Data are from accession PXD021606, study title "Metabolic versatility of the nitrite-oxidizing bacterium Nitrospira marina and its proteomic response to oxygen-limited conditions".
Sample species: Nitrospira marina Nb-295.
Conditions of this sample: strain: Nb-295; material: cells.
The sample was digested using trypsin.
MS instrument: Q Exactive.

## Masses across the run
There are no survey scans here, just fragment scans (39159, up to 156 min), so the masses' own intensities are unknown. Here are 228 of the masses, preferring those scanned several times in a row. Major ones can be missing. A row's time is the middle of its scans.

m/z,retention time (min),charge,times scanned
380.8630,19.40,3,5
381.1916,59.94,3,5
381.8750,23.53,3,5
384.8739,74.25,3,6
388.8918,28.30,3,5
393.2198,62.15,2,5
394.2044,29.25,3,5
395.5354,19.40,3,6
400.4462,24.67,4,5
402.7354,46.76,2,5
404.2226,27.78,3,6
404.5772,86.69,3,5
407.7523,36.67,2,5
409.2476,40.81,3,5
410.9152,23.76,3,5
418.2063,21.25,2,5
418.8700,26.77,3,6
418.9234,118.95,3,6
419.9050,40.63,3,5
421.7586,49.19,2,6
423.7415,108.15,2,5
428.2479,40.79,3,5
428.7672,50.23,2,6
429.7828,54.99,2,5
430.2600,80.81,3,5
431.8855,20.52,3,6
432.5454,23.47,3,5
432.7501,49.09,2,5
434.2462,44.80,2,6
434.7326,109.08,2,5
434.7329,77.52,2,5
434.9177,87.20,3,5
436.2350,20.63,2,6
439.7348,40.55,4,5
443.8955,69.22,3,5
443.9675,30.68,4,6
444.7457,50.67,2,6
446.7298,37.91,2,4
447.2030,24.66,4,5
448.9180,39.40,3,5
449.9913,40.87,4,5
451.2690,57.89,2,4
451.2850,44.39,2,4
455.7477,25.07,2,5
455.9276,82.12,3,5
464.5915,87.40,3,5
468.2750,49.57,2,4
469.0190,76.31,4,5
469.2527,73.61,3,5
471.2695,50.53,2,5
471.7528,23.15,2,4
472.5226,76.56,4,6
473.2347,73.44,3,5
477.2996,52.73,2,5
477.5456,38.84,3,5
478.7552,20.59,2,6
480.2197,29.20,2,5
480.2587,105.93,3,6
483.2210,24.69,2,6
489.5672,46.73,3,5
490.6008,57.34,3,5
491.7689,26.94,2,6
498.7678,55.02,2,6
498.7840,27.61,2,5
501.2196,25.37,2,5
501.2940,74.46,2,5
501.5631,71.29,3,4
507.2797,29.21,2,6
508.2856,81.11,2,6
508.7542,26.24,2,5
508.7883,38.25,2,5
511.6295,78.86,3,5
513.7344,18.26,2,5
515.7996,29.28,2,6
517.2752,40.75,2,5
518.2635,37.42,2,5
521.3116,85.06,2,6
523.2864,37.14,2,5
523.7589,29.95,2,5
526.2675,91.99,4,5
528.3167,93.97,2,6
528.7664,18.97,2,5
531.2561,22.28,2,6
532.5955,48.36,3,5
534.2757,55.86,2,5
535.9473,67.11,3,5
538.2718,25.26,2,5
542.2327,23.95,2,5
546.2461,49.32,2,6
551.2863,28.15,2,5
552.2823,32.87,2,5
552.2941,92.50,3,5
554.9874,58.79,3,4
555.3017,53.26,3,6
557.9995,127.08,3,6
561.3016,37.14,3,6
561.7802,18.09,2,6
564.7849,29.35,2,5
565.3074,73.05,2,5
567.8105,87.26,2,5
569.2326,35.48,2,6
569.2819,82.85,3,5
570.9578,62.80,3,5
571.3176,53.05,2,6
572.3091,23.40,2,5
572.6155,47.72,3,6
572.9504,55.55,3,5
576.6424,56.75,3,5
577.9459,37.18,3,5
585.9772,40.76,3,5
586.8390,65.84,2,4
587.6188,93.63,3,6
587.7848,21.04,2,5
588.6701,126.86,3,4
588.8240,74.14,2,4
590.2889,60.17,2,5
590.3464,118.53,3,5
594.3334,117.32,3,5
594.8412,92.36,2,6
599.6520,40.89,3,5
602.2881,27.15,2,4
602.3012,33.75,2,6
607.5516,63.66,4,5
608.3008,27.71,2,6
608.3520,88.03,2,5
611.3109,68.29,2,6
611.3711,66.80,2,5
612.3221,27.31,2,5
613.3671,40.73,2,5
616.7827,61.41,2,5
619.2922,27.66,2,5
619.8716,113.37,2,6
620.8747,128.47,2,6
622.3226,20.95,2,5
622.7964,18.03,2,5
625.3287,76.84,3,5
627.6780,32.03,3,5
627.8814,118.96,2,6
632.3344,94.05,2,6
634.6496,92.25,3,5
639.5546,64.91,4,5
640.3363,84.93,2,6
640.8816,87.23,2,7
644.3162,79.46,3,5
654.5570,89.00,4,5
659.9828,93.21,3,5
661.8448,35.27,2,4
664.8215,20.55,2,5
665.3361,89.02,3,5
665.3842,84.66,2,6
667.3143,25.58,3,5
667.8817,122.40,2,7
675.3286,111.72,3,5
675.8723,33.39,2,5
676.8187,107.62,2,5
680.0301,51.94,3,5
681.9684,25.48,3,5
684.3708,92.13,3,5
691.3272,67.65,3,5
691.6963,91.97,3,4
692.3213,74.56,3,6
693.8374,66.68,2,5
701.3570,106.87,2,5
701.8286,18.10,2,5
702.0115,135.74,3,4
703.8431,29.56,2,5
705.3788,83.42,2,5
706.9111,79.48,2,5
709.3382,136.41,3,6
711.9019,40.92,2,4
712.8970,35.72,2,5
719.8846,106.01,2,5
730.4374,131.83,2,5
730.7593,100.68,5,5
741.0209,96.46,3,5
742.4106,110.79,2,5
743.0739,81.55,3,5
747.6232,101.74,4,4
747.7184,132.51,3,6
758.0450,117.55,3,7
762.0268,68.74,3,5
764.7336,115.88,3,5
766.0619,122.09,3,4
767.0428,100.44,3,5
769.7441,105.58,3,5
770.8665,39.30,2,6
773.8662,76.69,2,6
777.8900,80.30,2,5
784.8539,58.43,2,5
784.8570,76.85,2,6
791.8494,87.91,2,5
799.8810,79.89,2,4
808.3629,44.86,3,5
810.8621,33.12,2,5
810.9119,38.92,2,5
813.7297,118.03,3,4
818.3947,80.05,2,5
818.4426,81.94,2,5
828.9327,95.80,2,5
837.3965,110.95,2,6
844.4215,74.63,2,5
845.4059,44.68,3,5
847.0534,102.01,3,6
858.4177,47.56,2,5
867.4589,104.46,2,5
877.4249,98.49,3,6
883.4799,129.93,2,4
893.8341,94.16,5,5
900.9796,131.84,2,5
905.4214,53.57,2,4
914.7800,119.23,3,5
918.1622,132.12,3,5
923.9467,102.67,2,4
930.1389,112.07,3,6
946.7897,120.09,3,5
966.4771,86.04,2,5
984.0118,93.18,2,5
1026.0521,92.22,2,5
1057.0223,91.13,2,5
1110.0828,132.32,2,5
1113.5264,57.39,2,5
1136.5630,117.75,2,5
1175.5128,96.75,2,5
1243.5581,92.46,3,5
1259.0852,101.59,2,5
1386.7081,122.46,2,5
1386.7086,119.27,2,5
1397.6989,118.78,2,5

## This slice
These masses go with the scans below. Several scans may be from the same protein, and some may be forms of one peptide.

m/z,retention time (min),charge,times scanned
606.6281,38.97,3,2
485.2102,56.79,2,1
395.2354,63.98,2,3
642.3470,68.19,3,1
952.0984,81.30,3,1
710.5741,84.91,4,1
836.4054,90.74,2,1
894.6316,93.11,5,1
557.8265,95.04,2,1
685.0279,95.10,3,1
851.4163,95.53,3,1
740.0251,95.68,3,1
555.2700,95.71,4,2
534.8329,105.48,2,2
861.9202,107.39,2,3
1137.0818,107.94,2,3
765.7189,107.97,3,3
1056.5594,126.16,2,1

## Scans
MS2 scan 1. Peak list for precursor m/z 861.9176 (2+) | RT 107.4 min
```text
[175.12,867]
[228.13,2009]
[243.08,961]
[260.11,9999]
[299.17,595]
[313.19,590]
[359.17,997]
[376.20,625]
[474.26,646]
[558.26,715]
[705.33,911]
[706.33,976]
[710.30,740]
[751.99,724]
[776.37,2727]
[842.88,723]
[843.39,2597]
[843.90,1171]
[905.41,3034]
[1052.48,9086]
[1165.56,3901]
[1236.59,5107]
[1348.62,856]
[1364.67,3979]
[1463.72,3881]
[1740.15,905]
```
Interpretation: unidentified

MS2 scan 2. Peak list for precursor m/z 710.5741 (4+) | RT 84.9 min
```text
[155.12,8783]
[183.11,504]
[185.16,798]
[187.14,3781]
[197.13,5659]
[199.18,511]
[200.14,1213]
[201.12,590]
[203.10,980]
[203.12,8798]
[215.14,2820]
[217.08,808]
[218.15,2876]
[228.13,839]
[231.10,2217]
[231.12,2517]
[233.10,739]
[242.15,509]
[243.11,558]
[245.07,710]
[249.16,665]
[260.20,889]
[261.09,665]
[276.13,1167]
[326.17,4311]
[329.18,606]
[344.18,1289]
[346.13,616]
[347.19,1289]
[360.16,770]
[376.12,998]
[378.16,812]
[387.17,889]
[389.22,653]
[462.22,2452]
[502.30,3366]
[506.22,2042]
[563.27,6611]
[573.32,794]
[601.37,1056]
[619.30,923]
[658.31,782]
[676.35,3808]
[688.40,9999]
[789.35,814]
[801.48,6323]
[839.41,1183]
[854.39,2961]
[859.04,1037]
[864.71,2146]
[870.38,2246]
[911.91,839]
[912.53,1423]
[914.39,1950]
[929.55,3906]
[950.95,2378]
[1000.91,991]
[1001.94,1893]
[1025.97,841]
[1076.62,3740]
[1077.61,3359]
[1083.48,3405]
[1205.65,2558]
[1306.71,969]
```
Interpretation: VMEDAKNVEN(deam)DRYAFSEYISEEAK picked at isotope +1, probability 75%; alternatively VMEDAKN(deam)VENDRYAFSEYISEEAK picked at isotope +1, probability 15%
Source protein: 2-oxoacid:ferredoxin oxidoreductase, beta subunit (forB, A0A0K2G8D4, Nitrospira moscoviensis)
Peak identities under the best match:
218.15 → y2
347.19 → y3
563.27 → y5
676.35 → y6
839.41 → y7
854.39 → y14^2
911.91 → y15^2
1025.97 → y17^2
231.12 → b2
360.16 → b3
200.14 → y2-H2O
201.12 → y2-NH3
329.18 → y3-H2O
203.12 → a2
376.12 → internal-MED

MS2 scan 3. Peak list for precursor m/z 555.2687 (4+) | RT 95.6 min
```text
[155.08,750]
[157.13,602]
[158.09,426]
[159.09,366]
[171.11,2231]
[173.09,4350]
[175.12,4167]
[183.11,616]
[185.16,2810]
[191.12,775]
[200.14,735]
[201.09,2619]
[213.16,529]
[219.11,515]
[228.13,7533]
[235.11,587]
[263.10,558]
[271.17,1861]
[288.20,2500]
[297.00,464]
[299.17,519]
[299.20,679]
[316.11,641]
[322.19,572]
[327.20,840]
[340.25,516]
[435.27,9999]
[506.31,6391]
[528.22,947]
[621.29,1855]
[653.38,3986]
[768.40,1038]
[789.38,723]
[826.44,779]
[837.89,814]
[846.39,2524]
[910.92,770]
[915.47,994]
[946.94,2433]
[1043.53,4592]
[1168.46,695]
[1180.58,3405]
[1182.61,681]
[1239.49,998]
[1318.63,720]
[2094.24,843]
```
Interpretation: GGLVAEDGTTHHGAFDFAFLR, probability 90%
Source protein: 1-deoxy-D-xylulose-5-phosphate synthase (dxs, D8PBM6, Nitrospira defluvii)
Peak identities:
175.12 → y1
288.20 → y2
435.27 → y3
506.31 → y4
653.38 → y5
768.40 → y6
915.47 → y7
1043.53 → y9
1180.58 → y10
846.39 → y15^2
910.92 → y16^2
228.13 → b3
327.20 → b4
158.09 → y1-NH3
271.17 → y2-NH3
837.89 → y15-NH3^2
200.14 → a3
299.20 → a4
171.11 → internal-GL
173.09 → internal-AE-CO
185.16 → internal-LV-CO
191.12 → internal-AF-CO
201.09 → internal-AE
213.16 → internal-LV
219.11 → internal-AF
235.11 → internal-FD-CO
263.10 → internal-FD
316.11 → internal-AED

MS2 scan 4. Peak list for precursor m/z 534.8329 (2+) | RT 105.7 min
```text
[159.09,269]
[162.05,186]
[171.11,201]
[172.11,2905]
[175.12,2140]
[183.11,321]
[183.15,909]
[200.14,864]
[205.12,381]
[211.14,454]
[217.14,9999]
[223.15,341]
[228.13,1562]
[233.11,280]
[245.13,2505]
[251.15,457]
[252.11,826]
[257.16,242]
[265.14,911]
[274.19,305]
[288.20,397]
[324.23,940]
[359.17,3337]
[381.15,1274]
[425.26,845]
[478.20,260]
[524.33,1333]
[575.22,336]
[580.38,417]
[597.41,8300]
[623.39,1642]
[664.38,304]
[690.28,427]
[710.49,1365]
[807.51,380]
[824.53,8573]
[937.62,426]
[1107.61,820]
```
Interpretation: MINLPLLVR, probability 98%
Source protein: Formate hydrogenlyase transcriptional activator (NSPZN2_50268, A0ABN7M793, Nitrospira defluvii)
Peak identities:
175.12 → y1
274.19 → y2
597.41 → y5
710.49 → y6
824.53 → y7
937.62 → y8
245.13 → b2
359.17 → b3
257.16 → y2-NH3
580.38 → y5-NH3
807.51 → y7-NH3
664.38 → b6-H2O
217.14 → a2
183.15 → internal-LP-CO
200.14 → internal-IN-CO
211.14 → internal-LP
228.13 → internal-IN
324.23 → internal-LPL

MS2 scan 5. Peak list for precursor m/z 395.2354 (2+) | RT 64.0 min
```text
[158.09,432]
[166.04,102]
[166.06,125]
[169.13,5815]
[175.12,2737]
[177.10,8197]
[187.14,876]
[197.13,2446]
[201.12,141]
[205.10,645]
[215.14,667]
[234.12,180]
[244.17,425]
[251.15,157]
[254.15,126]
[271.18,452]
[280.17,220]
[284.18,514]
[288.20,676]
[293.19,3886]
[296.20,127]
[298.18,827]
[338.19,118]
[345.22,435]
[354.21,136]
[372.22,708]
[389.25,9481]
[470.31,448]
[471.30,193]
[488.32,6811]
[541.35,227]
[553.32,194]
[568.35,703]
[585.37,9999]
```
Interpretation: GFPVTIR, probability 90%
Source protein: Pyruvate, phosphate dikinase (ppdK, A0A0K2GF53, Nitrospira moscoviensis)
Peak identities:
175.12 → y1
288.20 → y2
389.25 → y3
488.32 → y4
585.37 → y5
293.19 → y5^2
205.10 → b2
158.09 → y1-NH3
271.18 → y2-NH3
372.22 → y3-NH3
470.31 → y4-H2O
568.35 → y5-NH3
284.18 → y5-H2O^2
177.10 → a2
169.13 → internal-PV-CO
187.14 → internal-TI-CO
197.13 → internal-PV
201.12 → internal-VT
215.14 → internal-TI
280.17 → internal-PVT-H2O
298.18 → internal-PVT

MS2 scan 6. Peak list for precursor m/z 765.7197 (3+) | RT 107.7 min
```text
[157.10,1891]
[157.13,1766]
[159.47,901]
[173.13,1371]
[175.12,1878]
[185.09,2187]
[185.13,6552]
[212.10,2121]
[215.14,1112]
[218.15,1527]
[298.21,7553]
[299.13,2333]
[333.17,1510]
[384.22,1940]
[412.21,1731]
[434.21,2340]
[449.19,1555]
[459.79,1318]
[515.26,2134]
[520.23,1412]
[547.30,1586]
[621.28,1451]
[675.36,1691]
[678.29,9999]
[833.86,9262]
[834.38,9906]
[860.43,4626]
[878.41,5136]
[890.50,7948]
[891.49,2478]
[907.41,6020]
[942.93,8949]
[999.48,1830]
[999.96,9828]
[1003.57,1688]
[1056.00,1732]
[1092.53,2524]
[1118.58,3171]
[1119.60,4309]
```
Interpretation: LAIIAFPNPEDTITVGTAGC(cam)GR + a sodium ion in place of a proton (+21.982 Da) (site open), probability 90%
Source protein: a variant or close relative of 2-oxoacid:ferredoxin oxidoreductase, beta subunit (forB, A0A0K2G8D4, Nitrospira moscoviensis)
Peak identities:
175.12 → y1
449.19 → y4
520.23 → y5
621.28 → y6
678.29 → y7
878.41 → y9
1092.53 → y11
833.86 → y16^2
907.41 → y17^2
942.93 → y18^2
999.48 → y19^2
1056.00 → y20^2
185.13 → b2
298.21 → b3
157.13 → a2
157.10 → internal-VG
212.10 → internal-PN
215.14 → internal-TI

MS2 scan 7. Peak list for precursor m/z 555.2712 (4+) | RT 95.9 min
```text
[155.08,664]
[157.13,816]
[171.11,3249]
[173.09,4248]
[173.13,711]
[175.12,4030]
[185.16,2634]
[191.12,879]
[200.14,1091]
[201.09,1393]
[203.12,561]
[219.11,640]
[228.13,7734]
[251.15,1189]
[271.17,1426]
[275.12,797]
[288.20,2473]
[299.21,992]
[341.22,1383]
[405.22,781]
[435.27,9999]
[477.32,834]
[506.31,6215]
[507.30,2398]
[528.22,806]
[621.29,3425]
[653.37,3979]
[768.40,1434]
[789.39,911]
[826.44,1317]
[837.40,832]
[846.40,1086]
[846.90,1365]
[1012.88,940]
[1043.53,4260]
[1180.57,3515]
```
The same precursor as scan 3 and at about the same time. The peaks in common include scan 3's y2, y3, y4, y5, y6, y9, y10 and y15^2.
Interpretation: GGLVAEDGTTHHGAFDFAFLR, probability 99%
Source protein: 1-deoxy-D-xylulose-5-phosphate synthase (dxs, D8PBM6, Nitrospira defluvii)
Peak identities:
175.12 → y1
288.20 → y2
435.27 → y3
506.31 → y4
653.37 → y5
768.40 → y6
1043.53 → y9
1180.57 → y10
846.40 → y15^2
228.13 → b3
271.17 → y2-NH3
837.40 → y15-H2O^2
200.14 → a3
171.11 → internal-GL
173.09 → internal-AE-CO
191.12 → internal-AF-CO
201.09 → internal-AE
219.11 → internal-AF
275.12 → internal-HH
341.22 → internal-GLVA
846.90 → y15^2 13C

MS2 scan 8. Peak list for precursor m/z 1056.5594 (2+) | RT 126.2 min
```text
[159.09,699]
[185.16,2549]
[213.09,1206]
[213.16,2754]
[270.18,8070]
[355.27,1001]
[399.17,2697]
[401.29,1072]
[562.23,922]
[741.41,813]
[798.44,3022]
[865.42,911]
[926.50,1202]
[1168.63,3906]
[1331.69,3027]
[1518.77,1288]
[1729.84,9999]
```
Interpretation: VLGLPDWYIEQGPQDLLR, probability 50%; alternatively VIGLPDWYIEQGPQDLLR, probability 50%
The I/L forms fit the peaks equally well.
Source protein: 1-deoxy-D-xylulose-5-phosphate synthase (dxs, D8PBM6, Nitrospira defluvii)
Peak identities under the best match:
401.29 → y3
741.41 → y6
798.44 → y7
926.50 → y8
1168.63 → y10
1331.69 → y11
1729.84 → y14
865.42 → y14^2
213.16 → b2
270.18 → b3
185.16 → a2
213.09 → internal-PD
399.17 → internal-PDW
562.23 → internal-PDWY
159.09 → immonium W

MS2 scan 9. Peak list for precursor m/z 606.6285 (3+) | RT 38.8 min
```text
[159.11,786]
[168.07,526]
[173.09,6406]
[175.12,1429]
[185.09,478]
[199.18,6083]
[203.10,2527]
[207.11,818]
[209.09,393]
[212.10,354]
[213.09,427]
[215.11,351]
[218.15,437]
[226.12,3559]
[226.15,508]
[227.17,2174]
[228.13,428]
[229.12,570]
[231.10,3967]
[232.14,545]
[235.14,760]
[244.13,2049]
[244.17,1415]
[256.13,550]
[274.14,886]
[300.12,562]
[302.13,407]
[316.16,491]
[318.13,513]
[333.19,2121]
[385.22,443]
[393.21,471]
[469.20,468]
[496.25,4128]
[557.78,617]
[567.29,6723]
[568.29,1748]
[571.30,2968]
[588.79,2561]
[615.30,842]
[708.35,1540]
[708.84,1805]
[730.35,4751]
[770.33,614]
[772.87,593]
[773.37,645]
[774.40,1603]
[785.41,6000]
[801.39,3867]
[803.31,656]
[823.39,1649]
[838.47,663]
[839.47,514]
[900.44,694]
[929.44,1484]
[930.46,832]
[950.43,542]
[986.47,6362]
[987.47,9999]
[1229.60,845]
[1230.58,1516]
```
Interpretation: not identified

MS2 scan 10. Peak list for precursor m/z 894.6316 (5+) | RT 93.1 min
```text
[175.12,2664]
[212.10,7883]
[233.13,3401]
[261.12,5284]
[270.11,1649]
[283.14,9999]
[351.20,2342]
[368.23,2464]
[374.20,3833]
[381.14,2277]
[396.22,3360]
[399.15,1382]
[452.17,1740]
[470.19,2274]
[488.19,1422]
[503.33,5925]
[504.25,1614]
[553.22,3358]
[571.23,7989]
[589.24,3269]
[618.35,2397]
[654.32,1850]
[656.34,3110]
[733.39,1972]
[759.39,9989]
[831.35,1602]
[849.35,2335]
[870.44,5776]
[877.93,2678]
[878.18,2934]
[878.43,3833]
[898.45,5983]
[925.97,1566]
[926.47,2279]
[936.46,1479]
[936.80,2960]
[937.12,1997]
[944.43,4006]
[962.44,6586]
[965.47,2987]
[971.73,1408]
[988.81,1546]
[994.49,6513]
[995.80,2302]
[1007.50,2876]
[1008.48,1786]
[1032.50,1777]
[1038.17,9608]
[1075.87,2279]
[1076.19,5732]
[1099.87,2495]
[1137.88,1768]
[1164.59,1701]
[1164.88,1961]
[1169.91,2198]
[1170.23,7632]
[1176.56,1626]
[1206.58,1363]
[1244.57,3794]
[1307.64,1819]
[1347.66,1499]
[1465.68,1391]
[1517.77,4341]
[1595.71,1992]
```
Interpretation: GPEC(cam)TPYLPNAIM(ox)TTNPYVRPDDYGIPITAQHHDDKTVR, probability 85%
Source protein: Nitrate oxidoreductase subunit alpha (NSPZN2_180002, A0ABM8RCL4, Nitrospira defluvii)
Peak identities:
175.12 → y1
503.33 → y4
618.35 → y5
733.39 → y6
870.44 → y7
1007.50 → y8
504.25 → y8^2
1206.58 → y10
1307.64 → y11
654.32 → y11^2
1517.77 → y13
759.39 → y13^2
925.97 → y16^2
898.45 → y23^3
936.46 → y24^3
1032.50 → y18-NH3^2
283.14 → internal-PNA
374.20 → internal-PYL
396.22 → internal-LPNA
656.34 → internal-PYLPNA
926.47 → y16^2 13C
936.80 → y24^3 13C

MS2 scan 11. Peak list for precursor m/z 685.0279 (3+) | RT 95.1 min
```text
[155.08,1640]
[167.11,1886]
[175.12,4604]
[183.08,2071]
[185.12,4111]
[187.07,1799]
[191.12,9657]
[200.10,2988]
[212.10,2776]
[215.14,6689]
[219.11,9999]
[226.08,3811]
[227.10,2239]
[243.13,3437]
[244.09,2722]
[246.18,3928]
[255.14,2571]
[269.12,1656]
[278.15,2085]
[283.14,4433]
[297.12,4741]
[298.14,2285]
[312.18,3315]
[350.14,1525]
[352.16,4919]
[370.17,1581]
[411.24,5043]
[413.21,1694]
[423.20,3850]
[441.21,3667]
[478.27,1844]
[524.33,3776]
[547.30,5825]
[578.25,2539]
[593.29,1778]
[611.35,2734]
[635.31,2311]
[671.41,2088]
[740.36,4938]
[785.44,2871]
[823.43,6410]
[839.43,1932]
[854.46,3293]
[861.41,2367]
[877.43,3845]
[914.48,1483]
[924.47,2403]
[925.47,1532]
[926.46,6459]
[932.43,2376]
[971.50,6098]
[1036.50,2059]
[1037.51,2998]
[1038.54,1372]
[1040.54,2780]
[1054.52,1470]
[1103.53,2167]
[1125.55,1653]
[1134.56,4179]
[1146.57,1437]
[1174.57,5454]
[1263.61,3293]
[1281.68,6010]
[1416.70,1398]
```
Interpretation: AFIPGGASAPFLTPDHLDVK, probability 90%
Source protein: NADH-quinone oxidoreductase subunit F (nuoF, A0A0K2G7R9, Nitrospira moscoviensis)
Peak identities:
246.18 → y2
611.35 → y5
823.43 → y7
924.47 → y8
1281.68 → y11
219.11 → b2
191.12 → a2
212.10 → internal-PGG
283.14 → internal-PGGA
370.17 → internal-PGGAS
441.21 → internal-PGGASA
578.25 → internal-PDHLD

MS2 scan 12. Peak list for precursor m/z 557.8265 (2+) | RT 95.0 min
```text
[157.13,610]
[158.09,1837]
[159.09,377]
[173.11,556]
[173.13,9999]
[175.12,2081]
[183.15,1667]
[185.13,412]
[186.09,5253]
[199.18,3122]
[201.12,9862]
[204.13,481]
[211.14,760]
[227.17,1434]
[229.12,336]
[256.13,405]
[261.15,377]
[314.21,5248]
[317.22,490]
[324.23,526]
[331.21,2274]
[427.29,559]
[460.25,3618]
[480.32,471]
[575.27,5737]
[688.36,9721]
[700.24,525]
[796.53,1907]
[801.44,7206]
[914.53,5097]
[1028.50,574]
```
Interpretation: SLILLDEVGR, probability 99%
Source protein: DNA mismatch repair protein MutS (mutS, A0ABN7KYI4, Nitrospira defluvii)
Peak identities:
175.12 → y1
331.21 → y3
460.25 → y4
575.27 → y5
688.36 → y6
801.44 → y7
914.53 → y8
201.12 → b2
314.21 → b3
427.29 → b4
158.09 → y1-NH3
173.13 → a2
199.18 → internal-LI-CO
227.17 → internal-LI
229.12 → internal-LD

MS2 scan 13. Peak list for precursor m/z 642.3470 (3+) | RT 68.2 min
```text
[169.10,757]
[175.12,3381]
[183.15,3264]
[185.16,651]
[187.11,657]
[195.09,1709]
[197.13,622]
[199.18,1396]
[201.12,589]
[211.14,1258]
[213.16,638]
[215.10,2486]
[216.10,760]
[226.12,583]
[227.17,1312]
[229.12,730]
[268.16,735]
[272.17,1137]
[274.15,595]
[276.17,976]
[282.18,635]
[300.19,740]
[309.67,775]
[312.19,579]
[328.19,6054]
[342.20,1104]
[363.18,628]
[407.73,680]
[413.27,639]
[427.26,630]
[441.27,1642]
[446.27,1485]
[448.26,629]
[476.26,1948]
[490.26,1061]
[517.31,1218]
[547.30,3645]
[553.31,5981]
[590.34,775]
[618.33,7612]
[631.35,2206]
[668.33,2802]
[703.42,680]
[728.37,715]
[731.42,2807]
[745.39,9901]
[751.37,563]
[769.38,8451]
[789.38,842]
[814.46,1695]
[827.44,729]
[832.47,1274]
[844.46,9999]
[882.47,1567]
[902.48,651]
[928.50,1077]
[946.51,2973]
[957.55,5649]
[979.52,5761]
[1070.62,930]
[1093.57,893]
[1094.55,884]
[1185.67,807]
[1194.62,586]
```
Interpretation: REGEPLSLPNPFATAGLR, probability 90%
Source protein: Pilus assembly protein TadC (tadC, D8PF20, Nitrospira defluvii)
Peak identities:
175.12 → y1
517.31 → y5
832.47 → y8
946.51 → y9
547.30 → y16^3
769.38 → b7
882.47 → b8
979.52 → b9
490.26 → b9^2
1093.57 → b10
814.46 → y8-H2O
407.73 → y8-H2O^2
928.50 → y9-H2O
751.37 → b7-H2O

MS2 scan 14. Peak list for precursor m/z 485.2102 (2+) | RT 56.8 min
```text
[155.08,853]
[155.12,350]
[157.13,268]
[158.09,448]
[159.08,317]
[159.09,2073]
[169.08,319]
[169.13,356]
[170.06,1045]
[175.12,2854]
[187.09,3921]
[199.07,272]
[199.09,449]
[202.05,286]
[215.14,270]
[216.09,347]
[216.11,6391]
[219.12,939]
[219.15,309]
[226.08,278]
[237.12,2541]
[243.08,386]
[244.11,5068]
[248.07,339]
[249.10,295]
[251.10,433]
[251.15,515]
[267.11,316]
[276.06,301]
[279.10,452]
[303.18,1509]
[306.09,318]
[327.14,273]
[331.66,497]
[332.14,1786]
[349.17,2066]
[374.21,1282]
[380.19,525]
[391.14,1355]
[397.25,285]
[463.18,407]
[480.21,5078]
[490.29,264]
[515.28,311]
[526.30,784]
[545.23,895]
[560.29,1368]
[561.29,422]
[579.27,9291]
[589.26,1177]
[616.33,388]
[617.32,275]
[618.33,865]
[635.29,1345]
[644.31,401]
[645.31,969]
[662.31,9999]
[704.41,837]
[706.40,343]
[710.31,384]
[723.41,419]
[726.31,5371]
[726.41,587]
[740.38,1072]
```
Interpretation: GWM(ox)VMC(pam)R, probability 90%
Source protein: Nitrate oxidoreductase subunit alpha (NSPZN2_180002, A0ABM8RCL4, Nitrospira defluvii)
Peak identities:
175.12 → y1
349.17 → y2
480.21 → y3
579.27 → y4
726.31 → y5
244.11 → b2
391.14 → b3
158.09 → y1-NH3
332.14 → y2-NH3
463.18 → y3-NH3
662.31 → y5-CH4SO
327.14 → b3-CH4SO
216.11 → a2
306.09 → internal-MC(pam)
159.09 → immonium W

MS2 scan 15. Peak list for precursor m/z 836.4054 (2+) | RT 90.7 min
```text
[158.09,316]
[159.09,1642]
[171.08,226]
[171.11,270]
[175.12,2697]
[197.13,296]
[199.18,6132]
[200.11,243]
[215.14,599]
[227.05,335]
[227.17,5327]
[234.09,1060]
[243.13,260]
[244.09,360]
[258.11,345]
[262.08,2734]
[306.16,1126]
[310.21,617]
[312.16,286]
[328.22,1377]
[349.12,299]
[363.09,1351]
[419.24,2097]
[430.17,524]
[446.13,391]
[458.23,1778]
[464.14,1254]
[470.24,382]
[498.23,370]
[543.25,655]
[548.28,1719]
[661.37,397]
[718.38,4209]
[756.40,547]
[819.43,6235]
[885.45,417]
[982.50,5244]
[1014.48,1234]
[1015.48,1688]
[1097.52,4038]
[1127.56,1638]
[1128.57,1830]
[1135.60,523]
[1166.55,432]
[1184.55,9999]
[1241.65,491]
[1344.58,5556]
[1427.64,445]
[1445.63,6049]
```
Interpretation: LLTC(cam)SDYTGLEIMR, probability 99%
Source protein: L-aspartate oxidase (NSPZN2_10474, A0ABM8QGR8, Nitrospira defluvii)
Peak identities:
175.12 → y1
306.16 → y2
419.24 → y3
548.28 → y4
661.37 → y5
718.38 → y6
819.43 → y7
982.50 → y8
1097.52 → y9
1184.55 → y10
1344.58 → y11
1445.63 → y12
227.17 → b2
328.22 → b3
158.09 → y1-NH3
1166.55 → y10-H2O
310.21 → b3-H2O
470.24 → b4-H2O
199.18 → a2
171.11 → internal-GL
197.13 → internal-LT-H2O
215.14 → internal-LT
234.09 → internal-TC(cam)-CO
243.13 → internal-LE
262.08 → internal-TC(cam)
349.12 → internal-TC(cam)S
363.09 → internal-C(cam)SD
464.14 → internal-TC(cam)SD

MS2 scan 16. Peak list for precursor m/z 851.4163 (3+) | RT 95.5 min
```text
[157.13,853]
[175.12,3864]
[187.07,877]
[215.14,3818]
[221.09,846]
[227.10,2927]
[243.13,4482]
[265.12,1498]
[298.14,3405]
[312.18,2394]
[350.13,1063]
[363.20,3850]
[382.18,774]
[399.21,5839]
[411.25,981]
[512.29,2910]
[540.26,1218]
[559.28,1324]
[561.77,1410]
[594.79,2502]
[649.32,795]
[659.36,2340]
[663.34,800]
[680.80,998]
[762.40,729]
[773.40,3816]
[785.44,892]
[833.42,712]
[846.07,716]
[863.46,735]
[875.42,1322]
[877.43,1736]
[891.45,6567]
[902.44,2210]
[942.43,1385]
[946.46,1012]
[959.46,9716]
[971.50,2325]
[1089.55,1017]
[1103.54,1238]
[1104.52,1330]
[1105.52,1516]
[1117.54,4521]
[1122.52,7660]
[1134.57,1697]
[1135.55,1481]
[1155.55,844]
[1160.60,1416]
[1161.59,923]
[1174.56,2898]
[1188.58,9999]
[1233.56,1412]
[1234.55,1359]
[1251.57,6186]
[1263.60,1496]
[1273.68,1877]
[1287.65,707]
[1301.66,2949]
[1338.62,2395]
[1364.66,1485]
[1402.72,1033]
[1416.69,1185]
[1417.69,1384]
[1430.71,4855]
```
Interpretation: LESYR(me)VEPEAIEYGENFISHR, probability 60%; alternatively LESYRVE(me)PEAIEYGENFISHR, probability 20%; alternatively LESYRVEPE(me)AIEYGENFISHR, probability 5%
The site of the modification is ambiguous.
Source protein: Nitrate oxidoreductase subunit alpha (NSPZN2_180002, A0ABM8RCL4, Nitrospira defluvii)
Peak identities under the best match:
175.12 → y1
312.18 → y2
399.21 → y3
512.29 → y4
659.36 → y5
773.40 → y6
902.44 → y7
959.46 → y8
1122.52 → y9
561.77 → y9^2
1251.57 → y10
1364.66 → y11
1155.55 → y19^2
243.13 → b2
663.34 → b5
762.40 → b6
891.45 → b7
1117.54 → b9
559.28 → b9^2
1188.58 → b10
594.79 → b10^2
1301.66 → b11
1430.71 → b12
382.18 → y3-NH3
942.43 → y8-NH3
1104.52 → y9-H2O
1233.56 → y10-H2O
1234.55 → y10-NH3
1417.69 → y12-H2O
215.14 → a2
863.46 → a7
1089.55 → a9
1273.68 → a11
187.07 → internal-GE
221.09 → internal-YG
227.10 → internal-EP
298.14 → internal-PEA
350.13 → internal-EYG
540.26 → internal-PEAIE
1105.52 → y9-H2O 13C

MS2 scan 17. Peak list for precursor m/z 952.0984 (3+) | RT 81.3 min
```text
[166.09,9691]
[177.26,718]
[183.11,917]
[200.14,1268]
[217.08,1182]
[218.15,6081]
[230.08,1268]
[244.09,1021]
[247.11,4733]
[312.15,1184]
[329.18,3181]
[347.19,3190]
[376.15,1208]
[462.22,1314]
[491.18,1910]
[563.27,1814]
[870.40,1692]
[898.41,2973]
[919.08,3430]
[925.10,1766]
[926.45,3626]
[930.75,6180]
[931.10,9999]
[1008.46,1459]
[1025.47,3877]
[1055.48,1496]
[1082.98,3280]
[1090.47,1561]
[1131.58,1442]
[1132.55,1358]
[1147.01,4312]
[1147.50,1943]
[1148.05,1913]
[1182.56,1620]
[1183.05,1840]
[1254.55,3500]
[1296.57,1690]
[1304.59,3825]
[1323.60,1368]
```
Interpretation: VM(ox)EDAKN(deam)VENDRYAFSEYISEEAK, probability 85%; alternatively VM(ox)EDAKNVEN(deam)DRYAFSEYISEEAK, probability 10%
The site of the modification is ambiguous.
Source protein: 2-oxoacid:ferredoxin oxidoreductase, beta subunit (forB, A0A0K2G8D4, Nitrospira moscoviensis)
Peak identities under the best match:
218.15 → y2
347.19 → y3
563.27 → y5
1055.48 → y9
1025.47 → y17^2
1082.98 → y18^2
1147.01 → y19^2
1182.56 → y20^2
1304.59 → y22^2
919.08 → y23^3
247.11 → b2
376.15 → b3
491.18 → b4
1147.50 → b10
1008.46 → b17^2
1254.55 → b21^2
200.14 → y2-H2O
329.18 → y3-H2O
183.11 → b2-CH4SO
312.15 → b3-CH4SO
217.08 → internal-SE
244.09 → internal-EN

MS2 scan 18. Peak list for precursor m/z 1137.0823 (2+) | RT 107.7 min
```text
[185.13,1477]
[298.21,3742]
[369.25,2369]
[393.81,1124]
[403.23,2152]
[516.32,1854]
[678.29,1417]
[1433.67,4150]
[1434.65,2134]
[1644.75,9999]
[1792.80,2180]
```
Relative to scan 6, the neutral mass is about 21.99 Da lighter. Recurring here: that scan's b2, b3 and y7.
Interpretation: LAIIAFPNPEDTITVGTAGC(cam)GR, probability 60%
Source protein: a variant or close relative of 2-oxoacid:ferredoxin oxidoreductase, beta subunit (forB, A0A0K2G8D4, Nitrospira moscoviensis), if the peptide is right
Peak identities:
678.29 → y7
1433.67 → y14
1644.75 → y16
185.13 → b2
298.21 → b3
369.25 → internal-AIIA

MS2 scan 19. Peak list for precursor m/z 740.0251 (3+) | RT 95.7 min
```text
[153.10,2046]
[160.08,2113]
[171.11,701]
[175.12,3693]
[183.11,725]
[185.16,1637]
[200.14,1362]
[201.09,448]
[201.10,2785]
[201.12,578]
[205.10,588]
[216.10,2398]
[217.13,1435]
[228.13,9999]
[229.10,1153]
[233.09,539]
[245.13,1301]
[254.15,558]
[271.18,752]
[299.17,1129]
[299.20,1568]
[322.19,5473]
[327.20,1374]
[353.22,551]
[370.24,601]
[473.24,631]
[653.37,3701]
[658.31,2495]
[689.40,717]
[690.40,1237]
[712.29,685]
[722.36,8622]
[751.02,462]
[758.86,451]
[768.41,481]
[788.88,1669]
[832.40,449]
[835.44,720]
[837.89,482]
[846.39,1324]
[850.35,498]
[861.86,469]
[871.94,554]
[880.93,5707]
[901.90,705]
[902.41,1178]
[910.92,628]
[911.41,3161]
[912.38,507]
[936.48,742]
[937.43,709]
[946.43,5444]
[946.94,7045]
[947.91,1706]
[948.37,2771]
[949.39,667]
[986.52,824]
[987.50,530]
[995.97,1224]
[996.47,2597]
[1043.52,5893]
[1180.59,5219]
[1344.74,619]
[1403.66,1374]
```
Same neutral mass as scan 7, in a different charge state and at about the same time. Recurring here: scan 7's b3, y1, y5, y6, y9, y10 and y15^2.
Interpretation: GGLVAEDGTTHHGAFDFAFLR, probability 99%
Source protein: 1-deoxy-D-xylulose-5-phosphate synthase (dxs, D8PBM6, Nitrospira defluvii)
Peak identities:
175.12 → y1
653.37 → y5
768.41 → y6
1043.52 → y9
1180.59 → y10
788.88 → y14^2
846.39 → y15^2
910.92 → y16^2
946.43 → y17^2
995.97 → y18^2
228.13 → b3
327.20 → b4
271.18 → y2-NH3
837.89 → y15-NH3^2
901.90 → y16-H2O^2
902.41 → y16-NH3^2
937.43 → y17-H2O^2
200.14 → a3
299.20 → a4
946.94 → y17^2 13C
996.47 → y18^2 13C

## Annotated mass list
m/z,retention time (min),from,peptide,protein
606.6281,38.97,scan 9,unknown,-
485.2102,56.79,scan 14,GWM(ox)VMC(pam)R,Nitrate oxidoreductase subunit alpha (A0ABM8RCL4)
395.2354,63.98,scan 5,GFPVTIR,ppdK
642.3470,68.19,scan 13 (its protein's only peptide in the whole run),REGEPLSLPNPFATAGLR,tadC (rests on one peptide)
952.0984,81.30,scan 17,VM(ox)EDAKN(deam)VENDRYAFSEYISEEAK (site uncertain),forB
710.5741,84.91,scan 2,VMEDAKNVEN(deam)DRYAFSEYISEEAK picked at isotope +1 (uncertain),forB
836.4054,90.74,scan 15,LLTC(cam)SDYTGLEIMR,L-aspartate oxidase (A0ABM8QGR8)
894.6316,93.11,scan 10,GPEC(cam)TPYLPNAIM(ox)TTNPYVRPDDYGIPITAQHHDDKTVR,Nitrate oxidoreductase subunit alpha (A0ABM8RCL4)
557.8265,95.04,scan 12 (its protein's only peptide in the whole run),SLILLDEVGR,mutS (rests on one peptide)
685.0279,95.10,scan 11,AFIPGGASAPFLTPDHLDVK,nuoF
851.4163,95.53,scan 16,LESYR(me)VEPEAIEYGENFISHR (site uncertain),Nitrate oxidoreductase subunit alpha (A0ABM8RCL4)
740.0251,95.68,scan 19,GGLVAEDGTTHHGAFDFAFLR,dxs
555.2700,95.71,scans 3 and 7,GGLVAEDGTTHHGAFDFAFLR,dxs
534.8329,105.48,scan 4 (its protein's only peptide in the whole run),MINLPLLVR,Formate hydrogenlyase transcriptional activator (A0ABN7M793) (rests on one peptide)
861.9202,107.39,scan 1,unknown,-
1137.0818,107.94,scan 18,LAIIAFPNPEDTITVGTAGC(cam)GR (uncertain),"a variant or close relative of forB, if the peptide is right"
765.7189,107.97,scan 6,LAIIAFPNPEDTITVGTAGC(cam)GR with a sodium ion in place of a proton (+21.982 Da) (unlocalised),a variant or close relative of forB
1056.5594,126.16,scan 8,VLGLPDWYIEQGPQDLLR (I or L uncertain),dxs

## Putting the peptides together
- Scans 2, 6 and 17: 2 peptides of 2-oxoacid:ferredoxin oxidoreductase, beta subunit (forB, A0A0K2G8D4, Nitrospira moscoviensis) or of its close relatives. Scan 18 may belong here too.
- Scans 3, 7, 8 and 19: 2 peptides of 1-deoxy-D-xylulose-5-phosphate synthase (dxs, D8PBM6, Nitrospira defluvii). These scans cover residues 417-437 and 586-603 of its 648 residues.
- Scans 10, 14 and 16: 3 peptides of Nitrate oxidoreductase subunit alpha (NSPZN2_180002, A0ABM8RCL4, Nitrospira defluvii). These scans cover residues 795-801, 825-845 and 847-885 of its 1146 residues.